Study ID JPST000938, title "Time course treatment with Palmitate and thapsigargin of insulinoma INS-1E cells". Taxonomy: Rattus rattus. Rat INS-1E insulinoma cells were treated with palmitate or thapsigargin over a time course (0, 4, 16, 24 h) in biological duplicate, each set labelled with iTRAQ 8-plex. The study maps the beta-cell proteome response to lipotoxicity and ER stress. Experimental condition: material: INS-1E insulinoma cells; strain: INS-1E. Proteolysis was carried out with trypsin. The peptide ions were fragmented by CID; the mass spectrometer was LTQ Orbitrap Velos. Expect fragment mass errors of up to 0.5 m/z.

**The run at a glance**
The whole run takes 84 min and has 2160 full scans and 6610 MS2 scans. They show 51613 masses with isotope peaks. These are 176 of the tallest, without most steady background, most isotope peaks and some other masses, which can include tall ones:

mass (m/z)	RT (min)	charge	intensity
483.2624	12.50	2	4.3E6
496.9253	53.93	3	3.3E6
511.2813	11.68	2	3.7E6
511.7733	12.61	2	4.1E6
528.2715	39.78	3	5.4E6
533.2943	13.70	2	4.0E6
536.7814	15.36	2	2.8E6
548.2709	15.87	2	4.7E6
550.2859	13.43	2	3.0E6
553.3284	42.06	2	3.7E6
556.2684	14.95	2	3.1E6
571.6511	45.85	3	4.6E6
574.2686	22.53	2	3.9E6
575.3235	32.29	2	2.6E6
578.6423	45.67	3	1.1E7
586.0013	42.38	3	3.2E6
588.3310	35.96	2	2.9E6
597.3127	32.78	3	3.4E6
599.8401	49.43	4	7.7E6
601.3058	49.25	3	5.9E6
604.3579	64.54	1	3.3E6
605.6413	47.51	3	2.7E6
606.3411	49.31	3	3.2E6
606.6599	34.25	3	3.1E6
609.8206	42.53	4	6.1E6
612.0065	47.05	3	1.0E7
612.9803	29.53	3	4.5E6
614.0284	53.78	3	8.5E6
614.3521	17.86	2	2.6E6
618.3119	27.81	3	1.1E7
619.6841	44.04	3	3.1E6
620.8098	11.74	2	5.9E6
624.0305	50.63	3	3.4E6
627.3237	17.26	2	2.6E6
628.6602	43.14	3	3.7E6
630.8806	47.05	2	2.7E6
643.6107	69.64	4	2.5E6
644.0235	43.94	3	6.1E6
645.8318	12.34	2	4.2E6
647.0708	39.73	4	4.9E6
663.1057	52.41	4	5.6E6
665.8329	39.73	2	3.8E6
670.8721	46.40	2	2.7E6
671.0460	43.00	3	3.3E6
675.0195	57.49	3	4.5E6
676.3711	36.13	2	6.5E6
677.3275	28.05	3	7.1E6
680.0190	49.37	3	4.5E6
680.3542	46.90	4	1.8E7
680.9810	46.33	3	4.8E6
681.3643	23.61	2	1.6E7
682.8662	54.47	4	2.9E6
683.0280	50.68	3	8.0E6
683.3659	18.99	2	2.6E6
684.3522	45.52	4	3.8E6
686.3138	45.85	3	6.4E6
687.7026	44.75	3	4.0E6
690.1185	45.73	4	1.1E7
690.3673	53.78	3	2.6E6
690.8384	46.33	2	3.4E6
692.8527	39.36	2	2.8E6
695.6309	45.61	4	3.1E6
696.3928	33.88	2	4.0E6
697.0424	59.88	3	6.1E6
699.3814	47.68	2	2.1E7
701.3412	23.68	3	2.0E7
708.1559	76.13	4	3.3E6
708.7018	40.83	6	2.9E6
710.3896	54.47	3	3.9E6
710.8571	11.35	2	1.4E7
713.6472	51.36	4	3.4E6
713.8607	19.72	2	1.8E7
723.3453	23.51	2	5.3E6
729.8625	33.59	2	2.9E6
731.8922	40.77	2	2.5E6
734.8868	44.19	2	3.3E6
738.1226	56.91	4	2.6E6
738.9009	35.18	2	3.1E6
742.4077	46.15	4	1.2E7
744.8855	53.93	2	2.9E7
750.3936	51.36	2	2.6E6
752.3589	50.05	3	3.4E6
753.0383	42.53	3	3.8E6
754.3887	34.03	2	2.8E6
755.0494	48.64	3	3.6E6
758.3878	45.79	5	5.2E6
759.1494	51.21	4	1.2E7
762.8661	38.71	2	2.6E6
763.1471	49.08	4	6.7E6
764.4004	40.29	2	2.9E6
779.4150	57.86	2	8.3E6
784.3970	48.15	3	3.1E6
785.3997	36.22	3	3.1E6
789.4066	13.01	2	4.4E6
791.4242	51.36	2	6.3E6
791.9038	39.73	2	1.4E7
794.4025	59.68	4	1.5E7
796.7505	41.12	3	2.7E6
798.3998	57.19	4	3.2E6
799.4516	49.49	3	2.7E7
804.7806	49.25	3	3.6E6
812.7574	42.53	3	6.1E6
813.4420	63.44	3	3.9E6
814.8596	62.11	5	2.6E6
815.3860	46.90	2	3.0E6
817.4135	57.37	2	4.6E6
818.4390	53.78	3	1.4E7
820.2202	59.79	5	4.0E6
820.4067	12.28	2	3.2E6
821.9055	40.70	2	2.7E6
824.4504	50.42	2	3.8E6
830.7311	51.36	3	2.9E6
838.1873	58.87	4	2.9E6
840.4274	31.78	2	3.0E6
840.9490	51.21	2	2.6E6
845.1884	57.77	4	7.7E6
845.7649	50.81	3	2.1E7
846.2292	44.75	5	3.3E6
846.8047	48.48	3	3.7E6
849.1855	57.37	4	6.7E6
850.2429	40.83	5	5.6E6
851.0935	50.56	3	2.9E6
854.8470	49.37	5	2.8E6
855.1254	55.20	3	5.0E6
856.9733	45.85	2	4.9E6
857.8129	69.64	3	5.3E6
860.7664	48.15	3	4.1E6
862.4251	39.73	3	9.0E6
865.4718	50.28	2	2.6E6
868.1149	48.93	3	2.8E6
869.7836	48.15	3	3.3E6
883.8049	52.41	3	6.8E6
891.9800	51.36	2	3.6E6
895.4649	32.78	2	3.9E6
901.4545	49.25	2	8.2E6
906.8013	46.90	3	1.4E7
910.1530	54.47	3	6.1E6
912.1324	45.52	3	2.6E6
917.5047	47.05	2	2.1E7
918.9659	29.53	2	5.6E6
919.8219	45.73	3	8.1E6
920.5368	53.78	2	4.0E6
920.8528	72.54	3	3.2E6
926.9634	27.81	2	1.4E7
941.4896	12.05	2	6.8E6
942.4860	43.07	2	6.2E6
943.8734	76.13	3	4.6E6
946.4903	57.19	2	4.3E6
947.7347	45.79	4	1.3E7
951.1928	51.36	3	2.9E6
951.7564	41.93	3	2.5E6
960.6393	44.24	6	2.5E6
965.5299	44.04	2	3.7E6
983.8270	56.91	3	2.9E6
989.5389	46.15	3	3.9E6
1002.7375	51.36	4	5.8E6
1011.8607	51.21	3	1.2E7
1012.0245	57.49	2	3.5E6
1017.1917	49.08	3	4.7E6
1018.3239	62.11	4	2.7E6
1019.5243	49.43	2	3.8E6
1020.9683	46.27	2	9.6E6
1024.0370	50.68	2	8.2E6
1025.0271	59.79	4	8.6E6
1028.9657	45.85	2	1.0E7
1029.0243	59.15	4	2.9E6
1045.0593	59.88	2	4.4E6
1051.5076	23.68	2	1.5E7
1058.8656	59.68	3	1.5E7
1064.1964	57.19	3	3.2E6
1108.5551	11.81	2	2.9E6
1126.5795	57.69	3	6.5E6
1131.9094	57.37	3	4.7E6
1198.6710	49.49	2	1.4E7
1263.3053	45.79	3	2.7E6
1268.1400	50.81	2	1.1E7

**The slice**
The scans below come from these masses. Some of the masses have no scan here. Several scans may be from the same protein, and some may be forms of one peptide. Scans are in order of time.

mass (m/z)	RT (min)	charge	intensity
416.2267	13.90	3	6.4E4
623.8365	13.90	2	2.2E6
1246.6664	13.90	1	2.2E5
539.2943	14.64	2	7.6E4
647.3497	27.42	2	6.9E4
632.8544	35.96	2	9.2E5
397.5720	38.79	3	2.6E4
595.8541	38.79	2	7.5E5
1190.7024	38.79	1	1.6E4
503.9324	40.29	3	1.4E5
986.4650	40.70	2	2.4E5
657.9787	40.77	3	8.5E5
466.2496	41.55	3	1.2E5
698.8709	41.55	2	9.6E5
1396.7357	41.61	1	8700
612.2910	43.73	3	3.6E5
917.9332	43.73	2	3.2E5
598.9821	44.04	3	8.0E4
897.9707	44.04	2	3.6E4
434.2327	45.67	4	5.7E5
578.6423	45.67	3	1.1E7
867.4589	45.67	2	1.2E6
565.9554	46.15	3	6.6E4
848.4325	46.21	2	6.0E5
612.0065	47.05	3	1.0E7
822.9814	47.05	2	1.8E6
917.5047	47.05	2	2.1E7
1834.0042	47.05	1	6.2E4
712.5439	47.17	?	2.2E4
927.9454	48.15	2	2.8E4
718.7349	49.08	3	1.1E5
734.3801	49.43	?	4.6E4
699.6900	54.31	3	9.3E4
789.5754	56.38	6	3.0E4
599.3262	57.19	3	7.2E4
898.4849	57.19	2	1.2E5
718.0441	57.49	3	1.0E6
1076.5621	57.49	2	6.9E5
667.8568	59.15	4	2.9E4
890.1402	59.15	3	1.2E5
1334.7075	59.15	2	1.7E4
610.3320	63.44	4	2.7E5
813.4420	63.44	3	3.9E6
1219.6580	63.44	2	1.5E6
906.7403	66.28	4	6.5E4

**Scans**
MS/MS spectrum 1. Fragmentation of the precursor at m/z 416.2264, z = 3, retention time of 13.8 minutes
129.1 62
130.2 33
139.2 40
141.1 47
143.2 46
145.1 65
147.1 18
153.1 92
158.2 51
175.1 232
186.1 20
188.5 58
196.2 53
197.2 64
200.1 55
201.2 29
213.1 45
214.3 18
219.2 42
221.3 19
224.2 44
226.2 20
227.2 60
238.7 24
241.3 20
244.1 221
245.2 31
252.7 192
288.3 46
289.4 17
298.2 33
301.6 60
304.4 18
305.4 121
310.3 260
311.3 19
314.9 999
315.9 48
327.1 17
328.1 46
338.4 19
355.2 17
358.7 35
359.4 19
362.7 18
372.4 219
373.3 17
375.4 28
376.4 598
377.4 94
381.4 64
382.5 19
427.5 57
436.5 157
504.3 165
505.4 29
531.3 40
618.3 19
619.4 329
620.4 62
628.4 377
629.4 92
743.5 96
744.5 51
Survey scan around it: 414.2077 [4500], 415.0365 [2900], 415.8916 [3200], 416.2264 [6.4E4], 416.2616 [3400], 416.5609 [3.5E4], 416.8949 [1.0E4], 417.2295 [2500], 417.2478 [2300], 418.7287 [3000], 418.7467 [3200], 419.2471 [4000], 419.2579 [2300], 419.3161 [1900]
Match: [iTRAQ8plex]-AQDPDQLR (0.99)
Identified fragments: 158.2 y1-NH3; 175.1 y1; 252.7 b2²⁺; 288.3 y2; 310.3 b3²⁺; 314.9 y5²⁺; 372.4 y6²⁺; 376.4 b1; 377.4 b1 isotope; 436.5 y7²⁺; 504.3 b2; 505.4 b2 isotope; 531.3 y4; 619.4 b3; 620.4 b3 isotope; 628.4 y5; 629.4 y5 isotope; 743.5 y6; 744.5 y6 isotope

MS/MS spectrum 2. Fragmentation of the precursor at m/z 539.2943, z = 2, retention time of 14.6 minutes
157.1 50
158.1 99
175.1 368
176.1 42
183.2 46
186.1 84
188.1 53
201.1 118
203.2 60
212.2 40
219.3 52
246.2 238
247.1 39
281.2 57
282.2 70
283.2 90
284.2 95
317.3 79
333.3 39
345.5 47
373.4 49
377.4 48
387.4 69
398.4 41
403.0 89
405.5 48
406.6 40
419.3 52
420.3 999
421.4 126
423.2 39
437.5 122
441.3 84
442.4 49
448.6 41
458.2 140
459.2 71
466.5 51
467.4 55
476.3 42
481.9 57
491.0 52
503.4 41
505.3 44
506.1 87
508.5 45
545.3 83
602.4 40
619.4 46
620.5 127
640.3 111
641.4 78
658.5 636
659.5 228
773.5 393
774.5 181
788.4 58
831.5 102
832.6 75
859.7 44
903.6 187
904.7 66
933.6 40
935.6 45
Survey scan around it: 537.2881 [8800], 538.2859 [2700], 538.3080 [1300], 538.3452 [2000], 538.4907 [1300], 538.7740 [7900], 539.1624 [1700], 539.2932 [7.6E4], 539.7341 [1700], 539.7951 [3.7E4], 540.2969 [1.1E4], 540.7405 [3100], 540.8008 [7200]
Match: none found

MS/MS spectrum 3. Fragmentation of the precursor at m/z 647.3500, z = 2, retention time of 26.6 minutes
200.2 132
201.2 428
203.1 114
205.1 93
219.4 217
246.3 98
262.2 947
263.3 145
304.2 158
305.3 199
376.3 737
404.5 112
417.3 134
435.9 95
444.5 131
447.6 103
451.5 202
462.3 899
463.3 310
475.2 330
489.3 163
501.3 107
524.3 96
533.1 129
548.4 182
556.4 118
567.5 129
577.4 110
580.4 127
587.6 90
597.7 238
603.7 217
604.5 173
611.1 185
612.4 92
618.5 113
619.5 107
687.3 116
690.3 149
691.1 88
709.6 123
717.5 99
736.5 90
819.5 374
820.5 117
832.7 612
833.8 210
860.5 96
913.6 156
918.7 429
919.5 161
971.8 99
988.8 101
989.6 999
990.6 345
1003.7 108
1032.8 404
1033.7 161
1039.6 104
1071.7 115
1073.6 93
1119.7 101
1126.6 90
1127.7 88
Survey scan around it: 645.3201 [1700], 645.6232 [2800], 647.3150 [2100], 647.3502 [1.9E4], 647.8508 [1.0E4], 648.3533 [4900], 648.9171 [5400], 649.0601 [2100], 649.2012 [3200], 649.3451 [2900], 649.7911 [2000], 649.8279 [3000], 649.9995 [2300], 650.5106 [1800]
Match: [iTRAQ8plex]-AVELDAESR (0.99)
Identified fragments: 262.2 y2; 376.3 b1; 462.3 y4; 463.3 y4 isotope; 475.2 b2; 577.4 y5; 604.5 b3; 690.3 y6; 717.5 b4; 819.5 y7; 820.5 y7 isotope; 832.7 b5; 833.8 b5 isotope; 918.7 y8; 919.5 y8 isotope; 1032.8 b7; 1033.7 b7 isotope; 1119.7 b8

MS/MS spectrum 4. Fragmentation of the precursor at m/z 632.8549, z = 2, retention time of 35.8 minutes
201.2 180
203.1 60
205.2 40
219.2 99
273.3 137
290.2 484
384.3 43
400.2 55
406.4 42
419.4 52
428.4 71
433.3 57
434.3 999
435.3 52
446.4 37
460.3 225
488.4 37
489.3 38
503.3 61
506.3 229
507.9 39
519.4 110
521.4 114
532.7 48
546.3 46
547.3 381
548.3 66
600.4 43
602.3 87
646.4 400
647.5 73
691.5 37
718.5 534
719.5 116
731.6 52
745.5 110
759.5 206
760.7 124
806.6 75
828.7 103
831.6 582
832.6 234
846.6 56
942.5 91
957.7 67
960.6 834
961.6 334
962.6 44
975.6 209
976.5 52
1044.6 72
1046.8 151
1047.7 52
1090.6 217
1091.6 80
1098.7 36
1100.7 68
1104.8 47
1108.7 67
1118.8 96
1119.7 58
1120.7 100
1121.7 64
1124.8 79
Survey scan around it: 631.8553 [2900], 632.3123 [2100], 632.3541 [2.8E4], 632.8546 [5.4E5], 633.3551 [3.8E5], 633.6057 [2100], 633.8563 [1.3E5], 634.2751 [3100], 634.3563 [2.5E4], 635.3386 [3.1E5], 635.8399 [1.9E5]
Match: [iTRAQ8plex]-EIVLSEDR (0.50); or [iTRAQ8plex]-ELVLSEDR (0.50)
I/L variants: identical fragment masses.
Identified fragments, assuming the first: 290.2 y2; 406.4 a1; 419.4 y3; 434.3 b1; 435.3 b1 isotope; 489.3 y4-NH3; 506.3 y4; 519.4 a2; 547.3 b2; 548.3 b2 isotope; 602.3 y5-NH3; 646.4 b3; 647.5 b3 isotope; 718.5 y6; 719.5 y6 isotope; 731.6 a4; 759.5 b4; 760.7 b4 isotope; 828.7 b5-H2O; 831.6 y7; 832.6 y7 isotope; 846.6 b5; 957.7 b6-H2O; 975.6 b6; 976.5 b6 isotope; 1090.6 b7; 1091.6 b7 isotope

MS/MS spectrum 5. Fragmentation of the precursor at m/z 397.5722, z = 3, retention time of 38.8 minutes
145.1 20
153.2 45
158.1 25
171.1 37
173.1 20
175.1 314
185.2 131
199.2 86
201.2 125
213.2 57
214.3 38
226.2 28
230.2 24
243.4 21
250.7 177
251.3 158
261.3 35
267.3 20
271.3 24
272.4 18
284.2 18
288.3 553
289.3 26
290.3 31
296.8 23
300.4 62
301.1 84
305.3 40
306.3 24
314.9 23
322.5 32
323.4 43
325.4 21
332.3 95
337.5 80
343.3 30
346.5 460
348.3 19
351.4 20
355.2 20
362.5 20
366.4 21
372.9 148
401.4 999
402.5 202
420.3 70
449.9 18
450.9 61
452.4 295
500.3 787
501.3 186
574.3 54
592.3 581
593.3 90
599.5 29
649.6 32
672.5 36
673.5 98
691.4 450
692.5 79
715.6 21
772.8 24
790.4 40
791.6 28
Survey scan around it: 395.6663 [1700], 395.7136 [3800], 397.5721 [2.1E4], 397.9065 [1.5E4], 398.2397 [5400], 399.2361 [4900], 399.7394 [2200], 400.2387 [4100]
Match: [iTRAQ8plex]-DGDVVILR (0.99)
Identified fragments: 158.1 y1-NH3; 175.1 y1; 201.2 y3²⁺; 250.7 y4²⁺; 288.3 y2; 300.4 y5²⁺; 337.5 b4-H2O²⁺; 346.5 b4²⁺; 401.4 y3; 402.5 y3 isotope; 420.3 b1; 452.4 b6²⁺; 500.3 y4; 501.3 y4 isotope; 574.3 b3-H2O; 592.3 b3; 593.3 b3 isotope; 599.5 y5; 691.4 b4; 692.5 b4 isotope; 790.4 b5

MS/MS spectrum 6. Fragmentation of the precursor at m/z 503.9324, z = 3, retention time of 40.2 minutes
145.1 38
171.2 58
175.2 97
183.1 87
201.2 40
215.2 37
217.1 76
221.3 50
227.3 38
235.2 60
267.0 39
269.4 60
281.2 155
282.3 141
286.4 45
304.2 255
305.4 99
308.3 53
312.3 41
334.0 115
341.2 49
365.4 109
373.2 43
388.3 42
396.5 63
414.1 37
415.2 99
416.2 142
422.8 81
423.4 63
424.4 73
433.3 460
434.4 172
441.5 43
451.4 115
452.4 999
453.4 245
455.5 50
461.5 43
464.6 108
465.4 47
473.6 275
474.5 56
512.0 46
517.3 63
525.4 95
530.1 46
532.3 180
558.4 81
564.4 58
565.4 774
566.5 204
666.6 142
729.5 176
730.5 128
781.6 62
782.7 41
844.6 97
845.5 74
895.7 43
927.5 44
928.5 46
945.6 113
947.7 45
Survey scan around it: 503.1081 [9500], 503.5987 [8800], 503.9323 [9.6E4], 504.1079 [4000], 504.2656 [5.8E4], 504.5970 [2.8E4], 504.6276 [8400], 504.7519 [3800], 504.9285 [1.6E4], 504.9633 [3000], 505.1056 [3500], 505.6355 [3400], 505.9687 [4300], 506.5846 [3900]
Match: [iTRAQ8plex]-FITDNT[Dehydrated]VEER (0.90)
Identified fragments: 175.2 y1; 304.2 y2; 308.3 y5²⁺; 334.0 b3²⁺; 365.4 y6²⁺; 415.2 y3-H2O; 416.2 y3-NH3; 422.8 y7²⁺; 424.4 a1; 433.3 y3; 434.4 y3 isotope; 452.4 b1; 453.4 b1 isotope; 473.6 y8²⁺; 532.3 y4; 565.4 b2; 566.5 b2 isotope; 666.6 b3; 729.5 y6; 781.6 b4; 844.6 y7; 895.7 b5; 928.5 y8-NH3; 945.6 y8

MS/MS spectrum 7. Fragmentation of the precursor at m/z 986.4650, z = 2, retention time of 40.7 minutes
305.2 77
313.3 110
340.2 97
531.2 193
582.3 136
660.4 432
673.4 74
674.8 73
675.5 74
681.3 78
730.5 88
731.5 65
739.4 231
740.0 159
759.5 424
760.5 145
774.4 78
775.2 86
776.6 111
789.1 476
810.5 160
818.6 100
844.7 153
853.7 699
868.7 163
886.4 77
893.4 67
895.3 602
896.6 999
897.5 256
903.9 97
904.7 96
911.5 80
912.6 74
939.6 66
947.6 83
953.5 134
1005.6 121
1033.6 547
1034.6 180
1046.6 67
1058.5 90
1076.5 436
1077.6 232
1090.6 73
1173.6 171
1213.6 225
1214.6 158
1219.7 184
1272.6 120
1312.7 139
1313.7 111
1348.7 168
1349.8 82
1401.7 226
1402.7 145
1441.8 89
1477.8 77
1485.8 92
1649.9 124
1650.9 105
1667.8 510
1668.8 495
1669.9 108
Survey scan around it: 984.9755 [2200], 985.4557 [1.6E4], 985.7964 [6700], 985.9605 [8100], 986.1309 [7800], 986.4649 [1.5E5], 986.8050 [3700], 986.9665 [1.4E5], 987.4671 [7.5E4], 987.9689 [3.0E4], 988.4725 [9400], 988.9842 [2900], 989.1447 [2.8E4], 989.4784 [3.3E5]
Match: [iTRAQ8plex]-PEEVHHGEEEVETF (0.99)
Identified fragments: 531.2 b2; 660.4 b3; 674.8 b9²⁺; 739.4 b10²⁺; 759.5 b4; 760.5 b4 isotope; 789.1 b11²⁺; 853.7 b12²⁺; 896.6 b5; 897.5 b5 isotope; 903.9 b13²⁺; 939.6 y8; 1005.6 a6; 1033.6 b6; 1034.6 b6 isotope; 1058.5 y9-H2O; 1076.5 y9; 1077.6 y9 isotope; 1090.6 b7; 1213.6 y10; 1214.6 y10 isotope; 1219.7 b8; 1312.7 y11; 1313.7 y11 isotope; 1348.7 b9; 1349.8 b9 isotope; 1441.8 y12; 1477.8 b10

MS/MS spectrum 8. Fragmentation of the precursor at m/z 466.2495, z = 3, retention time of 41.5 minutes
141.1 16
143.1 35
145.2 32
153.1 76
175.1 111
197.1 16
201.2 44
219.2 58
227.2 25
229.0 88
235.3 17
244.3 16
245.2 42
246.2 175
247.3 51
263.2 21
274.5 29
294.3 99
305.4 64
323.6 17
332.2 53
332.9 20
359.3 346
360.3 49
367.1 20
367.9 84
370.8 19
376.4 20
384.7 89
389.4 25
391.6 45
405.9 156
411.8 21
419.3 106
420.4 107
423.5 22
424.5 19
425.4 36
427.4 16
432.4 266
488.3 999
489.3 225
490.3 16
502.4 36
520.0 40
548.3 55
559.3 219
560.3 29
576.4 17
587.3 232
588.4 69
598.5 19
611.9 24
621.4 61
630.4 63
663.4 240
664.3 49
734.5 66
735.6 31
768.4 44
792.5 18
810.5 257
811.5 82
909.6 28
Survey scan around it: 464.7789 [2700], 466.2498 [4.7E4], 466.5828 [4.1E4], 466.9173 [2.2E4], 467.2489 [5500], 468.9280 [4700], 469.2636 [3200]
Match: [iTRAQ8plex]-NEDFVEIAR (0.99)
Identified fragments: 175.1 y1; 246.2 y2; 294.3 y5²⁺; 359.3 y3; 360.3 y3 isotope; 367.9 y6²⁺; 405.9 b4²⁺; 419.3 b1; 425.4 y7²⁺; 488.3 y4; 489.3 y4 isotope; 548.3 b2; 587.3 y5; 588.4 y5 isotope; 611.9 b8²⁺; 663.4 b3; 664.3 b3 isotope; 734.5 y6; 735.6 y6 isotope; 810.5 b4; 811.5 b4 isotope; 909.6 b5

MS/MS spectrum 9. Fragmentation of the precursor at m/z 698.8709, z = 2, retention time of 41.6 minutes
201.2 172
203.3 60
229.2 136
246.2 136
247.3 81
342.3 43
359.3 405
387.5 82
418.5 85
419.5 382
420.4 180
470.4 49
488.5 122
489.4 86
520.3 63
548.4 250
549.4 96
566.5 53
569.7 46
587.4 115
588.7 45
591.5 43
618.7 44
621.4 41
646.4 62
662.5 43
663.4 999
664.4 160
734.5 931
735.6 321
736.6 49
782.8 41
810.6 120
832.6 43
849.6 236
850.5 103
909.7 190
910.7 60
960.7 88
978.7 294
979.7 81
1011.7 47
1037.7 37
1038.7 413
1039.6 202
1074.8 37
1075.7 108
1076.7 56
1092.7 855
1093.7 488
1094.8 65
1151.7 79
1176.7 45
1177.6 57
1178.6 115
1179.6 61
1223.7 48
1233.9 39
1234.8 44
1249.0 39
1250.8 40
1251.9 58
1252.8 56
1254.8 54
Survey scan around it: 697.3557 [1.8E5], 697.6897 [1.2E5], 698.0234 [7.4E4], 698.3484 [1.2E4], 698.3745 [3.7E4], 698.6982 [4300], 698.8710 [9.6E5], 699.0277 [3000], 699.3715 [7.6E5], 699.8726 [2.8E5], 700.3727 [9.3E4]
Same neutral mass as scan 8, at another charge and at about the same time. The peaks in common include scan 8's b3, b4, b5, y2, y3, y4, y5 and y6.
Match: [iTRAQ8plex]-NEDFVEIAR (0.99)
Identified fragments: 229.2 y2-NH3; 246.2 y2; 342.3 y3-NH3; 359.3 y3; 419.5 b1; 470.4 y4-H2O; 488.5 y4; 548.4 b2; 549.4 b2 isotope; 587.4 y5; 646.4 b3-NH3; 663.4 b3; 664.4 b3 isotope; 734.5 y6; 735.6 y6 isotope; 810.6 b4; 832.6 y7-NH3; 849.6 y7; 850.5 y7 isotope; 909.7 b5; 910.7 b5 isotope; 978.7 y8; 979.7 y8 isotope; 1038.7 b6; 1039.6 b6 isotope; 1151.7 b7

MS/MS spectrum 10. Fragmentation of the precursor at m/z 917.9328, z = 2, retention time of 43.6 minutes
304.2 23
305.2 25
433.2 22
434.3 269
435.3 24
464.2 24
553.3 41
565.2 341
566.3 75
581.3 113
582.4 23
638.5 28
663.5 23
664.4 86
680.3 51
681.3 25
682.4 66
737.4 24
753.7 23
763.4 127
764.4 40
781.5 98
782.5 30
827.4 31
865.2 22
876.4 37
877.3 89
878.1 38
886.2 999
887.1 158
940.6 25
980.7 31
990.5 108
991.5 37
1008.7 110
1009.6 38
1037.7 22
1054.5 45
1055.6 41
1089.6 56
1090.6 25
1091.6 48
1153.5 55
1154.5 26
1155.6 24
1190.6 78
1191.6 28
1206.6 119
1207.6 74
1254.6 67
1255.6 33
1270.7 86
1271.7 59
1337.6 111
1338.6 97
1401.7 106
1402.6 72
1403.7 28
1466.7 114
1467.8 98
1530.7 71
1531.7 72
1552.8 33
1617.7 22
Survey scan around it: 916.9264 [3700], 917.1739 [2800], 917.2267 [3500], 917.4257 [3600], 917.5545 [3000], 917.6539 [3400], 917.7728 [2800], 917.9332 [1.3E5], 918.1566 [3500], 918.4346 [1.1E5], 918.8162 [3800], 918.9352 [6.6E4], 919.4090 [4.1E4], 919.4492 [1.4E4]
Match: [iTRAQ8plex]-EFTVNIM[Oxidation]DTC[Carbamidomethyl]ER (0.99)
Identified fragments: 304.2 y2; 434.3 b1; 435.3 b1 isotope; 464.2 y3; 553.3 a2; 565.2 y4; 566.3 y4 isotope; 581.3 b2; 582.4 b2 isotope; 664.4 b3-H2O; 680.3 y5; 681.3 y5 isotope; 682.4 b3; 763.4 b4-H2O; 781.5 b4; 782.5 b4 isotope; 827.4 y6; 940.6 y7; 980.7 a6; 990.5 b6-H2O; 1008.7 b6; 1009.6 b6 isotope; 1054.5 y8; 1153.5 y9; 1154.5 y9 isotope; 1155.6 b7; 1254.6 y10; 1255.6 y10 isotope; 1270.7 b8; 1271.7 b8 isotope; 1401.7 y11; 1402.6 y11 isotope; 1531.7 b10

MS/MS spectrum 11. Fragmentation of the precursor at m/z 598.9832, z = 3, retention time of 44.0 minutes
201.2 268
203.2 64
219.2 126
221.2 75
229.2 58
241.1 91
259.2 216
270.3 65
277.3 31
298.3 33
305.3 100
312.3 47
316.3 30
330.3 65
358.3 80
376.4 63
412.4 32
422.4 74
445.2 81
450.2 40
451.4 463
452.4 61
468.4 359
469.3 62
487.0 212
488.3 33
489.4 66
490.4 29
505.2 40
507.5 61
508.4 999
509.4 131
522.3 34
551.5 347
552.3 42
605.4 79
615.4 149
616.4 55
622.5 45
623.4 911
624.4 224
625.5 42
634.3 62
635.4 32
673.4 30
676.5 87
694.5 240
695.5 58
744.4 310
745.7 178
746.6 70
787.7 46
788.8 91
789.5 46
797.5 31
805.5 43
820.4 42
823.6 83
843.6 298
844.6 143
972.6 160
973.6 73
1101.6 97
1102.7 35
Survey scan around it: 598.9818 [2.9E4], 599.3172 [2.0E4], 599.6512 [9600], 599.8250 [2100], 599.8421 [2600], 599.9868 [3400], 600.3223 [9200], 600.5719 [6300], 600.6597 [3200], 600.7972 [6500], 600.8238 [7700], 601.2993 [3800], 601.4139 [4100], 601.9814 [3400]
Match: [iTRAQ8plex]-YFEVEEADGK[iTRAQ8plex] (0.99)
Identified fragments: 312.3 y3²⁺; 412.4 y5²⁺; 451.4 y1; 452.4 y1 isotope; 468.4 b1; 469.3 b1 isotope; 487.0 b5²⁺; 508.4 y2; 509.4 y2 isotope; 551.5 b6²⁺; 605.4 y3-H2O; 615.4 b2; 616.4 b2 isotope; 623.4 y3; 624.4 y3 isotope; 676.5 y4-H2O; 694.5 y4; 695.5 y4 isotope; 744.4 b3; 805.5 y5-H2O; 823.6 y5; 843.6 b4; 844.6 b4 isotope; 972.6 b5; 973.6 b5 isotope; 1101.6 b6; 1102.7 b6 isotope

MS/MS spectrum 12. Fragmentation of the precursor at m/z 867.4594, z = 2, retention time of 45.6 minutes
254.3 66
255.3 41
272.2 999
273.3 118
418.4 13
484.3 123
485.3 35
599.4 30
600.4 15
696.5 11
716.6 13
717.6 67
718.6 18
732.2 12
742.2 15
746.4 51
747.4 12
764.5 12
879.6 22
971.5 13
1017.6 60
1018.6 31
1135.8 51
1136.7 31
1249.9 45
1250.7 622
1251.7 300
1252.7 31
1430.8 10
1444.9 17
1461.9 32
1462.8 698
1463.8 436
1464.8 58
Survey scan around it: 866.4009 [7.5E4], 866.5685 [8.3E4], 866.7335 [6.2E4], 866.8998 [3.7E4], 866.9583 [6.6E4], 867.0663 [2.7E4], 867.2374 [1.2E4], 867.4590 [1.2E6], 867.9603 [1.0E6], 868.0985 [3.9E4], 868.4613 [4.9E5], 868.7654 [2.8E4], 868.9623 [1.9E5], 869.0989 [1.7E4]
Match: [iTRAQ8plex]-LIADFRDDPDPR (0.90)
Identified fragments: 254.3 y2-H2O; 272.2 y2; 418.4 b1; 484.3 y4; 485.3 y4 isotope; 599.4 y5; 600.4 y5 isotope; 696.5 y6-H2O; 717.6 b4; 718.6 b4 isotope; 1017.6 y8; 1018.6 y8 isotope; 1135.8 b7; 1136.7 b7 isotope; 1250.7 b8; 1251.7 b8 isotope; 1444.9 b10-H2O; 1462.8 b10; 1463.8 b10 isotope

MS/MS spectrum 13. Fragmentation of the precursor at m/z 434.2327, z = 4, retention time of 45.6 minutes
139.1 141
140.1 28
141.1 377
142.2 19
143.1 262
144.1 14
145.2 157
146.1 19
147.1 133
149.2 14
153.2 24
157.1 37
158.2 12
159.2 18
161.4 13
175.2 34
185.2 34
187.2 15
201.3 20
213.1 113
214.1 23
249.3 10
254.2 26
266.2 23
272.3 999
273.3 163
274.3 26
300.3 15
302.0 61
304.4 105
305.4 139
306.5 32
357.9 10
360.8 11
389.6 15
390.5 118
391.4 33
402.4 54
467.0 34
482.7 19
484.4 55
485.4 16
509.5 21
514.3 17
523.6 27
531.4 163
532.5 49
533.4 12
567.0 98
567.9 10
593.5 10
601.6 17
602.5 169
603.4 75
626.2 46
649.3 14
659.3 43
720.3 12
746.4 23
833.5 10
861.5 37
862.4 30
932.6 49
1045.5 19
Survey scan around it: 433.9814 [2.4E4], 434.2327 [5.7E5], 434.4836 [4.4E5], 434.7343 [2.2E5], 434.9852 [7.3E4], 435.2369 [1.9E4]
Match: [iTRAQ8plex]-LIADFRDDPDPR (0.99)
Identified fragments: 157.1 y1-H2O; 175.2 y1; 254.2 y2-H2O; 272.3 y2; 390.5 a1; 484.4 y4; 485.4 y4 isotope; 509.5 y8²⁺; 531.4 b2; 532.5 b2 isotope; 567.0 y9²⁺; 602.5 b3 or y10²⁺; 626.2 b8²⁺

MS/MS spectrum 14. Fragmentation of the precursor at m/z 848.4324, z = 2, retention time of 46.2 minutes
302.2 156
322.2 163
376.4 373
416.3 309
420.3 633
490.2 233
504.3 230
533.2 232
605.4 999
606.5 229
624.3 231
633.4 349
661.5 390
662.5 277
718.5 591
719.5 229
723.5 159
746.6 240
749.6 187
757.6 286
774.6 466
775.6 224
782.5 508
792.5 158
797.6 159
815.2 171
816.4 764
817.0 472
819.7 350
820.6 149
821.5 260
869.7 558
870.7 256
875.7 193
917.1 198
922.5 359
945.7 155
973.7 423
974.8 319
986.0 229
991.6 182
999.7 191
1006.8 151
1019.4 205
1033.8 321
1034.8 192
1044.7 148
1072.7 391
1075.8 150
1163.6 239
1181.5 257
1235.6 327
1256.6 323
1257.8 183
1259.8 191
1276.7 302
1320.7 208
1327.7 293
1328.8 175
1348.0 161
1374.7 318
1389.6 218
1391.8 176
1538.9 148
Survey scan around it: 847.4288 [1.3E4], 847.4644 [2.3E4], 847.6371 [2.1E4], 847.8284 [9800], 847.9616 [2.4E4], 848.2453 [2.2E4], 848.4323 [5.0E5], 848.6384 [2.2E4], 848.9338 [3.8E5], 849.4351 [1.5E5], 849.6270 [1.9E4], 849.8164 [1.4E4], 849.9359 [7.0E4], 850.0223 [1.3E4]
Match: [iTRAQ8plex]-AQELEAEVAEM[Oxidation]R (0.90)
Identified fragments: 322.2 y2; 376.4 b1; 504.3 b2; 605.4 a3; 633.4 b3; 718.5 a4; 746.6 b4; 821.5 y7; 875.7 b5; 1075.8 b7; 1320.7 y11; 1374.7 b10

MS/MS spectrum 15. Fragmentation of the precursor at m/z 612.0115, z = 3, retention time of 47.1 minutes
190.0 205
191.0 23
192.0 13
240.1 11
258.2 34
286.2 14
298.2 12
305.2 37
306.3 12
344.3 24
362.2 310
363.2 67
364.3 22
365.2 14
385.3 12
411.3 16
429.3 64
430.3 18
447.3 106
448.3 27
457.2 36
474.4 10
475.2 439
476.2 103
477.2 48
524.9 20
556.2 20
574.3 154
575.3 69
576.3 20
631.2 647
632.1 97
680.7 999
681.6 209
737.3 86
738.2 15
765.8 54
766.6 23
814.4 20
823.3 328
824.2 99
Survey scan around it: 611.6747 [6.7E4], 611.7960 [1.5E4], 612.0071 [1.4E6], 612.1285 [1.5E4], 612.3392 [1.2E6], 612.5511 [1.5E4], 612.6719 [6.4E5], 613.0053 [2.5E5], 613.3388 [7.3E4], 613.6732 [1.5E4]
Match: [Acetyl]-M[Oxidation]DGIVPDIAVGTK[iTRAQ8plex]R (0.90)
Identified fragments: 190.0 b1; 305.2 b2; 362.2 b3; 363.2 b3 isotope; 447.3 a4; 457.2 b4-H2O; 475.2 b4; 476.2 b4 isotope; 524.9 y7²⁺; 574.3 b5; 575.3 b5 isotope; 631.2 y9²⁺; 680.7 y10²⁺; 737.3 y11²⁺; 823.3 y13²⁺

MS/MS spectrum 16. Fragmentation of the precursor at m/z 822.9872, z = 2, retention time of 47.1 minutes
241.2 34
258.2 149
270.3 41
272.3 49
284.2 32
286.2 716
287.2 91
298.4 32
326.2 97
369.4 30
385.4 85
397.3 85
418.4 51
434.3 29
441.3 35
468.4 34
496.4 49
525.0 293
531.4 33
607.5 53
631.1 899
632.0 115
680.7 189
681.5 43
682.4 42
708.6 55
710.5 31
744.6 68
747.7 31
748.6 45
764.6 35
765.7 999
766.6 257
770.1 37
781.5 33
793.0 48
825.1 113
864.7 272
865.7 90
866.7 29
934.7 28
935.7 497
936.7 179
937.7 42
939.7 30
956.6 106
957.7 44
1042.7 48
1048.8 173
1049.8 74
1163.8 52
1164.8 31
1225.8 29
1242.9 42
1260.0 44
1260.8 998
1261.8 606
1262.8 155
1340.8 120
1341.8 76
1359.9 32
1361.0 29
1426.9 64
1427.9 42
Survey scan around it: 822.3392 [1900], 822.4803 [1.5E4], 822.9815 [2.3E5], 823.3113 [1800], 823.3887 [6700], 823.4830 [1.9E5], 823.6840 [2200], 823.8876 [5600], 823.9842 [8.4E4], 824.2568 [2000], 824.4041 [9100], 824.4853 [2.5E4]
Against scan 15, this peptide measures about 189.05 Da lighter. Shared peaks include that scan's y7²⁺, y9²⁺ and y10²⁺. Shifted by that mass: scan 15's b4 to 286.2 (b3 here), b5 to 385.4 (b4 here).
Match: DGIVPDIAVGTK[iTRAQ8plex]R (0.90)
Identified fragments: 258.2 a3; 286.2 b3; 385.4 b4; 468.4 y6²⁺; 525.0 y7²⁺; 607.5 y2; 631.1 y9²⁺; 680.7 y10²⁺; 708.6 y3; 710.5 b7; 748.6 y4-NH3; 765.7 y4; 766.6 y4 isotope; 781.5 b8; 864.7 y5; 865.7 y5 isotope; 935.7 y6; 936.7 y6 isotope; 1048.8 y7; 1049.8 y7 isotope; 1163.8 y8; 1164.8 y8 isotope; 1242.9 y9-H2O; 1260.8 y9; 1261.8 y9 isotope; 1359.9 y10; 1361.0 y10 isotope

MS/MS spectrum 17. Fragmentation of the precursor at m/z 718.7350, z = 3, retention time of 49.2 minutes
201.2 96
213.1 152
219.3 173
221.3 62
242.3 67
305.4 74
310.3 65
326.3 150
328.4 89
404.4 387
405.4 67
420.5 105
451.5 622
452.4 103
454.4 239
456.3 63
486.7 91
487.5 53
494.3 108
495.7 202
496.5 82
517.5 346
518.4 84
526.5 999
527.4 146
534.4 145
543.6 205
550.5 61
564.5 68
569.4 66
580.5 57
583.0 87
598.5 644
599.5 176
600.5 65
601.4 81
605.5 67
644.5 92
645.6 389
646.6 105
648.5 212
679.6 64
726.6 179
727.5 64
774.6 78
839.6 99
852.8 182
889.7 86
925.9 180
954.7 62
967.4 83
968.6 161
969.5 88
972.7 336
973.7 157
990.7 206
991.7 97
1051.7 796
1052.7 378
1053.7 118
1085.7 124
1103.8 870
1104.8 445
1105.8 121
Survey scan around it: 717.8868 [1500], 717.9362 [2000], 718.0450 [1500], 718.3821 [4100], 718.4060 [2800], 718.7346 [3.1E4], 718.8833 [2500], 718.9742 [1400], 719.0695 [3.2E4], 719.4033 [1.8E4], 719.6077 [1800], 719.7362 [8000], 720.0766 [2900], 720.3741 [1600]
Match: [iTRAQ8plex]-VLQEDTLPDLQM[Oxidation]K[iTRAQ8plex] (0.99)
Identified fragments: 404.4 b1; 405.4 b1 isotope; 420.5 y4²⁺; 451.5 y1; 452.4 y1 isotope; 517.5 b2; 518.4 b2 isotope; 526.5 y6²⁺; 543.6 b7-H2O²⁺; 580.5 y2-H2O; 583.0 y7²⁺; 598.5 y2; 599.5 y2 isotope; 645.6 b3; 646.6 b3 isotope; 726.6 y3; 727.5 y3 isotope; 774.6 b4; 839.6 y4; 852.8 b12²⁺; 889.7 b5; 954.7 y5; 972.7 b6-H2O; 973.7 b6-H2O isotope; 990.7 b6; 991.7 b6 isotope; 1051.7 y6; 1052.7 y6 isotope; 1103.8 b7; 1104.8 b7 isotope

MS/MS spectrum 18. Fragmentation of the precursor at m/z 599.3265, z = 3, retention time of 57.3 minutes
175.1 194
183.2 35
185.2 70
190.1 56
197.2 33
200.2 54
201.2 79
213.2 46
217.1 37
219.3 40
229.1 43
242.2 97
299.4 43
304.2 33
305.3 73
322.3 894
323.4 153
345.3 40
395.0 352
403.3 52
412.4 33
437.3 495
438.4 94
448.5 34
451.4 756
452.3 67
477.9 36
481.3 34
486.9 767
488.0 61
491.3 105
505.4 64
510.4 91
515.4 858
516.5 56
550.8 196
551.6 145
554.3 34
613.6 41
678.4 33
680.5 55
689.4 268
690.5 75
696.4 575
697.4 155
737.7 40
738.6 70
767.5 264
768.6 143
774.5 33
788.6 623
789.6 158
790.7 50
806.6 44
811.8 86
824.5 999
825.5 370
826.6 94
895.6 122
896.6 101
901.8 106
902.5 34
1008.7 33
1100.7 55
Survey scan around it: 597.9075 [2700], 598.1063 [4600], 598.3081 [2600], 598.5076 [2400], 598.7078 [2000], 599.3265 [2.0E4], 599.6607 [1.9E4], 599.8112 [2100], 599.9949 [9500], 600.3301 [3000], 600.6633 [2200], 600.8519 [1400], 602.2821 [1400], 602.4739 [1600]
Match: [iTRAQ8plex]-ADVVVLAGAVC[Carbamidomethyl]DFR (0.99)
Identified fragments: 175.1 y1; 219.3 y3²⁺; 299.4 y4²⁺; 304.2 y2-H2O; 305.3 y2-NH3; 322.3 y2; 395.0 b5²⁺; 437.3 y3; 438.4 y3 isotope; 448.5 y8²⁺; 451.4 b6²⁺; 477.9 b7-H2O²⁺; 486.9 b7²⁺; 491.3 b2; 515.4 b8²⁺; 550.8 b9²⁺; 554.3 y10²⁺; 678.4 y5-H2O; 680.5 b11²⁺; 689.4 b4; 690.5 b4 isotope; 696.4 y5; 697.4 y5 isotope; 767.5 y6; 768.6 y6 isotope; 788.6 b5; 789.6 b5 isotope; 811.8 b13²⁺; 824.5 y7; 825.5 y7 isotope; 895.6 y8; 901.8 b6; 1008.7 y9; 1100.7 b9

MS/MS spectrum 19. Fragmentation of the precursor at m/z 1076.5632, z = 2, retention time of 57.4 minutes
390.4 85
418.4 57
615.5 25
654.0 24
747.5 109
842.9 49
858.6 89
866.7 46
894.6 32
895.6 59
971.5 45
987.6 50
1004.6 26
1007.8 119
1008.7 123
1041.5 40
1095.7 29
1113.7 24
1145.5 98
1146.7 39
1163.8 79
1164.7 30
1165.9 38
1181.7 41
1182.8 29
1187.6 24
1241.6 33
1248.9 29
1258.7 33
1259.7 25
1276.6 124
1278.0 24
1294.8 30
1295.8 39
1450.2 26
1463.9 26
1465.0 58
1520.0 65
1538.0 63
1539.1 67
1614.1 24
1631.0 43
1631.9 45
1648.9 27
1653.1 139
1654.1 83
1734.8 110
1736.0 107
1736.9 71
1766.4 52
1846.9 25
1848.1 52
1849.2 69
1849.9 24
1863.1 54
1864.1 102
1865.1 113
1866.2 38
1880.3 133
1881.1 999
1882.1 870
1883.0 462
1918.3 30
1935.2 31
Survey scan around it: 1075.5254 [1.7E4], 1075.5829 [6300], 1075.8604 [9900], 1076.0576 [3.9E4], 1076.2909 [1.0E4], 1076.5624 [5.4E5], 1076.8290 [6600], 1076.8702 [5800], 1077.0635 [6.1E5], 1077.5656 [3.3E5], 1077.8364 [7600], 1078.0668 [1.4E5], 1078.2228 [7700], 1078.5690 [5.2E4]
Match: [iTRAQ8plex]-ISQNFLSSINEDIDPR (0.99)
Identified fragments: 390.4 a1; 418.4 b1; 747.5 b4; 858.6 y7; 866.7 a5; 894.6 b5; 971.5 y8; 1007.8 b6; 1145.5 y10; 1146.7 y10 isotope; 1163.8 b8-H2O; 1181.7 b8; 1182.8 b8 isotope; 1241.6 y11-NH3; 1258.7 y11; 1259.7 y11 isotope; 1276.6 b9-H2O; 1278.0 b9-NH3; 1294.8 b9; 1538.0 b11; 1539.1 b11 isotope; 1631.0 y14-NH3; 1631.9 y14-NH3 isotope; 1653.1 b12; 1654.1 b12 isotope; 1734.8 y15; 1736.0 y15 isotope; 1863.1 b14-H2O; 1864.1 b14-NH3; 1865.1 b14-NH3 isotope; 1881.1 b14; 1882.1 b14 isotope

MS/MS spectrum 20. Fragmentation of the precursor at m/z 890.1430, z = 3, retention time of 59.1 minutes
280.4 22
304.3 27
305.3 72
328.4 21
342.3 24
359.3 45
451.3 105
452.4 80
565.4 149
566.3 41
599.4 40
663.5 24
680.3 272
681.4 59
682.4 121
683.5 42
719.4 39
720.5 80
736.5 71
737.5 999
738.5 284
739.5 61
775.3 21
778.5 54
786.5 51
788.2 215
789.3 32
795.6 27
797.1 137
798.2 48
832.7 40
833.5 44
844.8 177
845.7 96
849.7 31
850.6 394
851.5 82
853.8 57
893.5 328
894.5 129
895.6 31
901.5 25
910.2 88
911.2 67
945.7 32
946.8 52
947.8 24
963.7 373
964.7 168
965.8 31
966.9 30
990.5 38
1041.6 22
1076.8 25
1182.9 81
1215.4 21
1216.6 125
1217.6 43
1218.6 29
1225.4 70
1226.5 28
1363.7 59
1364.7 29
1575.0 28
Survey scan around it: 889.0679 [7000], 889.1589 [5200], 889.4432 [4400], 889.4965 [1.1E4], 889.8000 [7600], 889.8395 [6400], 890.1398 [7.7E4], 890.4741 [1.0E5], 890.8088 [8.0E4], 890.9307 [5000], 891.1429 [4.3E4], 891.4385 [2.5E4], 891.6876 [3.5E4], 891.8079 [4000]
Match: [iTRAQ8plex]-FYYDPPEFQTIIIGDNK[iTRAQ8plex] (0.99)
Identified fragments: 451.3 y1; 565.4 y2; 566.3 y2 isotope; 663.5 y3-NH3; 680.3 y3; 681.4 y3 isotope; 682.4 b8²⁺; 719.4 y4-H2O; 720.5 y4-NH3; 737.5 y4; 738.5 y4 isotope; 778.5 b3; 788.2 b10-H2O²⁺; 797.1 b10²⁺; 833.5 y5-NH3; 844.8 b11-H2O²⁺; 850.6 y5; 851.5 y5 isotope; 893.5 b4; 894.5 b4 isotope; 910.2 b12²⁺; 945.7 y6-H2O; 963.7 y6; 964.7 y6 isotope; 990.5 b5; 1076.8 y7; 1216.6 b7; 1217.6 b7 isotope; 1363.7 b8; 1364.7 b8 isotope

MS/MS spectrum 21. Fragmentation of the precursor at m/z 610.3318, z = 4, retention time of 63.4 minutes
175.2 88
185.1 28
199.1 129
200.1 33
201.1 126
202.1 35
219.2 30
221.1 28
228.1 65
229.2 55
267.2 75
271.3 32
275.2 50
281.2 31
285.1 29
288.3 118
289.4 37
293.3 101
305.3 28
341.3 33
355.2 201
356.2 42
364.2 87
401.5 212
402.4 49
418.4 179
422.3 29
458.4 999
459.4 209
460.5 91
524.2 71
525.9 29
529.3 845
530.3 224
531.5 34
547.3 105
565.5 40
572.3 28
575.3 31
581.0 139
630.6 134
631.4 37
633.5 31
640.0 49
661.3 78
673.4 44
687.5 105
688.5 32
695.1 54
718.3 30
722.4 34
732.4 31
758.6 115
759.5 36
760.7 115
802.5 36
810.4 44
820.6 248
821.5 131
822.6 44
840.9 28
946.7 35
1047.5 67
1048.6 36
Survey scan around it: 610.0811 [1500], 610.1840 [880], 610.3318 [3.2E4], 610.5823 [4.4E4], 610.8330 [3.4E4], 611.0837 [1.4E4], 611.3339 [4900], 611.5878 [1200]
Match: [iTRAQ8plex]-LEGSEVQLVEYEASAAGLIR (0.99)
Identified fragments: 175.2 y1; 288.3 y2; 401.5 y3; 402.4 y3 isotope; 418.4 b1; 458.4 y4; 459.4 y4 isotope; 525.9 y10²⁺; 529.3 y5; 530.3 y5 isotope; 547.3 b2; 581.0 b8²⁺; 640.0 y12²⁺; 673.4 b4-H2O; 687.5 y7; 688.5 y7 isotope; 695.1 b10²⁺; 758.6 y8; 759.5 y8 isotope; 760.7 y14²⁺; 802.5 b5-H2O; 820.6 b5; 821.5 b5 isotope; 1047.5 b7; 1048.6 b7 isotope

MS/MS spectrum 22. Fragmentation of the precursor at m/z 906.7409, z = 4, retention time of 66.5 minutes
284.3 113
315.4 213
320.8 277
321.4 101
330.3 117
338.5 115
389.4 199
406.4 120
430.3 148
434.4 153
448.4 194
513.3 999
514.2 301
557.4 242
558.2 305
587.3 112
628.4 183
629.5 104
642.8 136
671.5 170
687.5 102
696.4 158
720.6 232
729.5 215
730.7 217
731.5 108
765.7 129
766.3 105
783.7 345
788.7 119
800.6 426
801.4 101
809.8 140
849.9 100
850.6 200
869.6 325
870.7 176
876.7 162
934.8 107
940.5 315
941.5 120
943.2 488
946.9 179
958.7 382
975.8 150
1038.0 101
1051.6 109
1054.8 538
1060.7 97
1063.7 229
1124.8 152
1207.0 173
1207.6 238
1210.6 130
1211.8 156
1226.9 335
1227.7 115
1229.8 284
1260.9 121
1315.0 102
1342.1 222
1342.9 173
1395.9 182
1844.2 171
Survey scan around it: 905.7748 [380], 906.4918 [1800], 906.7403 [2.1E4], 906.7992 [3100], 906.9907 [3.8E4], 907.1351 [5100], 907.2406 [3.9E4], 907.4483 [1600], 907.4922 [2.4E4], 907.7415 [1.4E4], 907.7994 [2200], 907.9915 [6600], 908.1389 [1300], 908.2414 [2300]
Match: no peptide assigned

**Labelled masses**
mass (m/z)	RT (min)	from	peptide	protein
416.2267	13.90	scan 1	[iTRAQ8plex]-AQDPDQLR	Dpp3
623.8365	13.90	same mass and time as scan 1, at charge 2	[iTRAQ8plex]-AQDPDQLR	Dpp3
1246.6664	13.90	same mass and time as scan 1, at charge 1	[iTRAQ8plex]-AQDPDQLR	Dpp3
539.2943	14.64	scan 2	unknown	-
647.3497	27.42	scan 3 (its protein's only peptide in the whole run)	[iTRAQ8plex]-AVELDAESR	Mitd1 (rests on one peptide)
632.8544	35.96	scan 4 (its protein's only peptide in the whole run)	[iTRAQ8plex]-EIVLSEDR (I or L uncertain)	Manba (or a close relative) (rests on one peptide)
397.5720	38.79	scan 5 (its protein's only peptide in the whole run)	[iTRAQ8plex]-DGDVVILR	Ddi2 (rests on one peptide)
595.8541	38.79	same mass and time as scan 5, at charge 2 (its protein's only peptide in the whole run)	[iTRAQ8plex]-DGDVVILR	Ddi2 (rests on one peptide)
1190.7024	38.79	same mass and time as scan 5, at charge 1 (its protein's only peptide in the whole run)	[iTRAQ8plex]-DGDVVILR	Ddi2 (rests on one peptide)
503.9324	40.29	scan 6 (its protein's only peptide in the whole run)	[iTRAQ8plex]-FITDNT[Dehydrated]VEER	Smarca5 (rests on one peptide)
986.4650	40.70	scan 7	[iTRAQ8plex]-PEEVHHGEEEVETF	Hsp90ab1
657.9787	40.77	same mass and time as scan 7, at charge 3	[iTRAQ8plex]-PEEVHHGEEEVETF	Hsp90ab1
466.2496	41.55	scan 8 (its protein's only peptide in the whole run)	[iTRAQ8plex]-NEDFVEIAR	Synj1 (rests on one peptide)
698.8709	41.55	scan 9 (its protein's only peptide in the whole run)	[iTRAQ8plex]-NEDFVEIAR	Synj1 (rests on one peptide)
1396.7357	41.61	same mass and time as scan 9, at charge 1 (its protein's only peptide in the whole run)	[iTRAQ8plex]-NEDFVEIAR	Synj1 (rests on one peptide)
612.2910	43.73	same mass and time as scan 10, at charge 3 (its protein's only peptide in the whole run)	[iTRAQ8plex]-EFTVNIM[Oxidation]DTC[Carbamidomethyl]ER	Dnaja3 (rests on one peptide)
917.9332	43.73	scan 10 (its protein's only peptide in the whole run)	[iTRAQ8plex]-EFTVNIM[Oxidation]DTC[Carbamidomethyl]ER	Dnaja3 (rests on one peptide)
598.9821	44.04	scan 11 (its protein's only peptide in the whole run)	[iTRAQ8plex]-YFEVEEADGK[iTRAQ8plex]	Cpox (rests on one peptide)
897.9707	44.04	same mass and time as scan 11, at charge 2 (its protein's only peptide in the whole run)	[iTRAQ8plex]-YFEVEEADGK[iTRAQ8plex]	Cpox (rests on one peptide)
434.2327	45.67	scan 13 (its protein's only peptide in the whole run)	[iTRAQ8plex]-LIADFRDDPDPR	Got1 (rests on one peptide)
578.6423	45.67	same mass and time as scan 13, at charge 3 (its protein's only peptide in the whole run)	[iTRAQ8plex]-LIADFRDDPDPR	Got1 (rests on one peptide)
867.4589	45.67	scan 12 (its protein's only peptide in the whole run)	[iTRAQ8plex]-LIADFRDDPDPR	Got1 (rests on one peptide)
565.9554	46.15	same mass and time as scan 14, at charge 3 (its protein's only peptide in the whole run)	[iTRAQ8plex]-AQELEAEVAEM[Oxidation]R	Cdr2 (rests on one peptide)
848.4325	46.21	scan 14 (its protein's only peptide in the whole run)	[iTRAQ8plex]-AQELEAEVAEM[Oxidation]R	Cdr2 (rests on one peptide)
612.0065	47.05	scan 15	[Acetyl]-M[Oxidation]DGIVPDIAVGTK[iTRAQ8plex]R	Ptbp1
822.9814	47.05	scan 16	DGIVPDIAVGTK[iTRAQ8plex]R	Ptbp1
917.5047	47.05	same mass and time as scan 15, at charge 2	[Acetyl]-M[Oxidation]DGIVPDIAVGTK[iTRAQ8plex]R	Ptbp1
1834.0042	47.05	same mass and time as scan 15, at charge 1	[Acetyl]-M[Oxidation]DGIVPDIAVGTK[iTRAQ8plex]R	Ptbp1
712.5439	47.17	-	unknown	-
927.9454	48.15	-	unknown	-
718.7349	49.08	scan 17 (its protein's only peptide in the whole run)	[iTRAQ8plex]-VLQEDTLPDLQM[Oxidation]K[iTRAQ8plex]	Bsg (rests on one peptide)
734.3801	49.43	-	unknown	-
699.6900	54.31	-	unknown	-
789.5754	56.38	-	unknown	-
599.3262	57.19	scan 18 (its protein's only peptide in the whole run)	[iTRAQ8plex]-ADVVVLAGAVC[Carbamidomethyl]DFR	Ilvbl (rests on one peptide)
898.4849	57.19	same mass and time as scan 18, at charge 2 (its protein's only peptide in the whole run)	[iTRAQ8plex]-ADVVVLAGAVC[Carbamidomethyl]DFR	Ilvbl (rests on one peptide)
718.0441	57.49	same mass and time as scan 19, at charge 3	[iTRAQ8plex]-ISQNFLSSINEDIDPR	Abr
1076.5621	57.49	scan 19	[iTRAQ8plex]-ISQNFLSSINEDIDPR	Abr
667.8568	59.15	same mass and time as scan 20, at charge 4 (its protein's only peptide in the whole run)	[iTRAQ8plex]-FYYDPPEFQTIIIGDNK[iTRAQ8plex]	Hpf1 (rests on one peptide)
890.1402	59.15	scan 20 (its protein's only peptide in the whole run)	[iTRAQ8plex]-FYYDPPEFQTIIIGDNK[iTRAQ8plex]	Hpf1 (rests on one peptide)
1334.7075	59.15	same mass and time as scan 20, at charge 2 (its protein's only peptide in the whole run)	[iTRAQ8plex]-FYYDPPEFQTIIIGDNK[iTRAQ8plex]	Hpf1 (rests on one peptide)
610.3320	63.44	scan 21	[iTRAQ8plex]-LEGSEVQLVEYEASAAGLIR	Dpp3
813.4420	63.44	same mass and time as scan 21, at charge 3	[iTRAQ8plex]-LEGSEVQLVEYEASAAGLIR	Dpp3
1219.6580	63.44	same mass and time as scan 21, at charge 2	[iTRAQ8plex]-LEGSEVQLVEYEASAAGLIR	Dpp3
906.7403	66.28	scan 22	unknown	-

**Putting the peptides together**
- Scans 1 and 21: 2 peptides of Dipeptidyl peptidase 3 (Dpp3, O55096, Rattus norvegicus). These scans cover residues 69-76 and 679-698 of its 738 residues.
- Scans 15 and 16: 2 peptides of Polypyrimidine tract-binding protein 1 (Ptbp1, Q00438, Rattus norvegicus). These scans cover residues 1-14 of its 556 residues.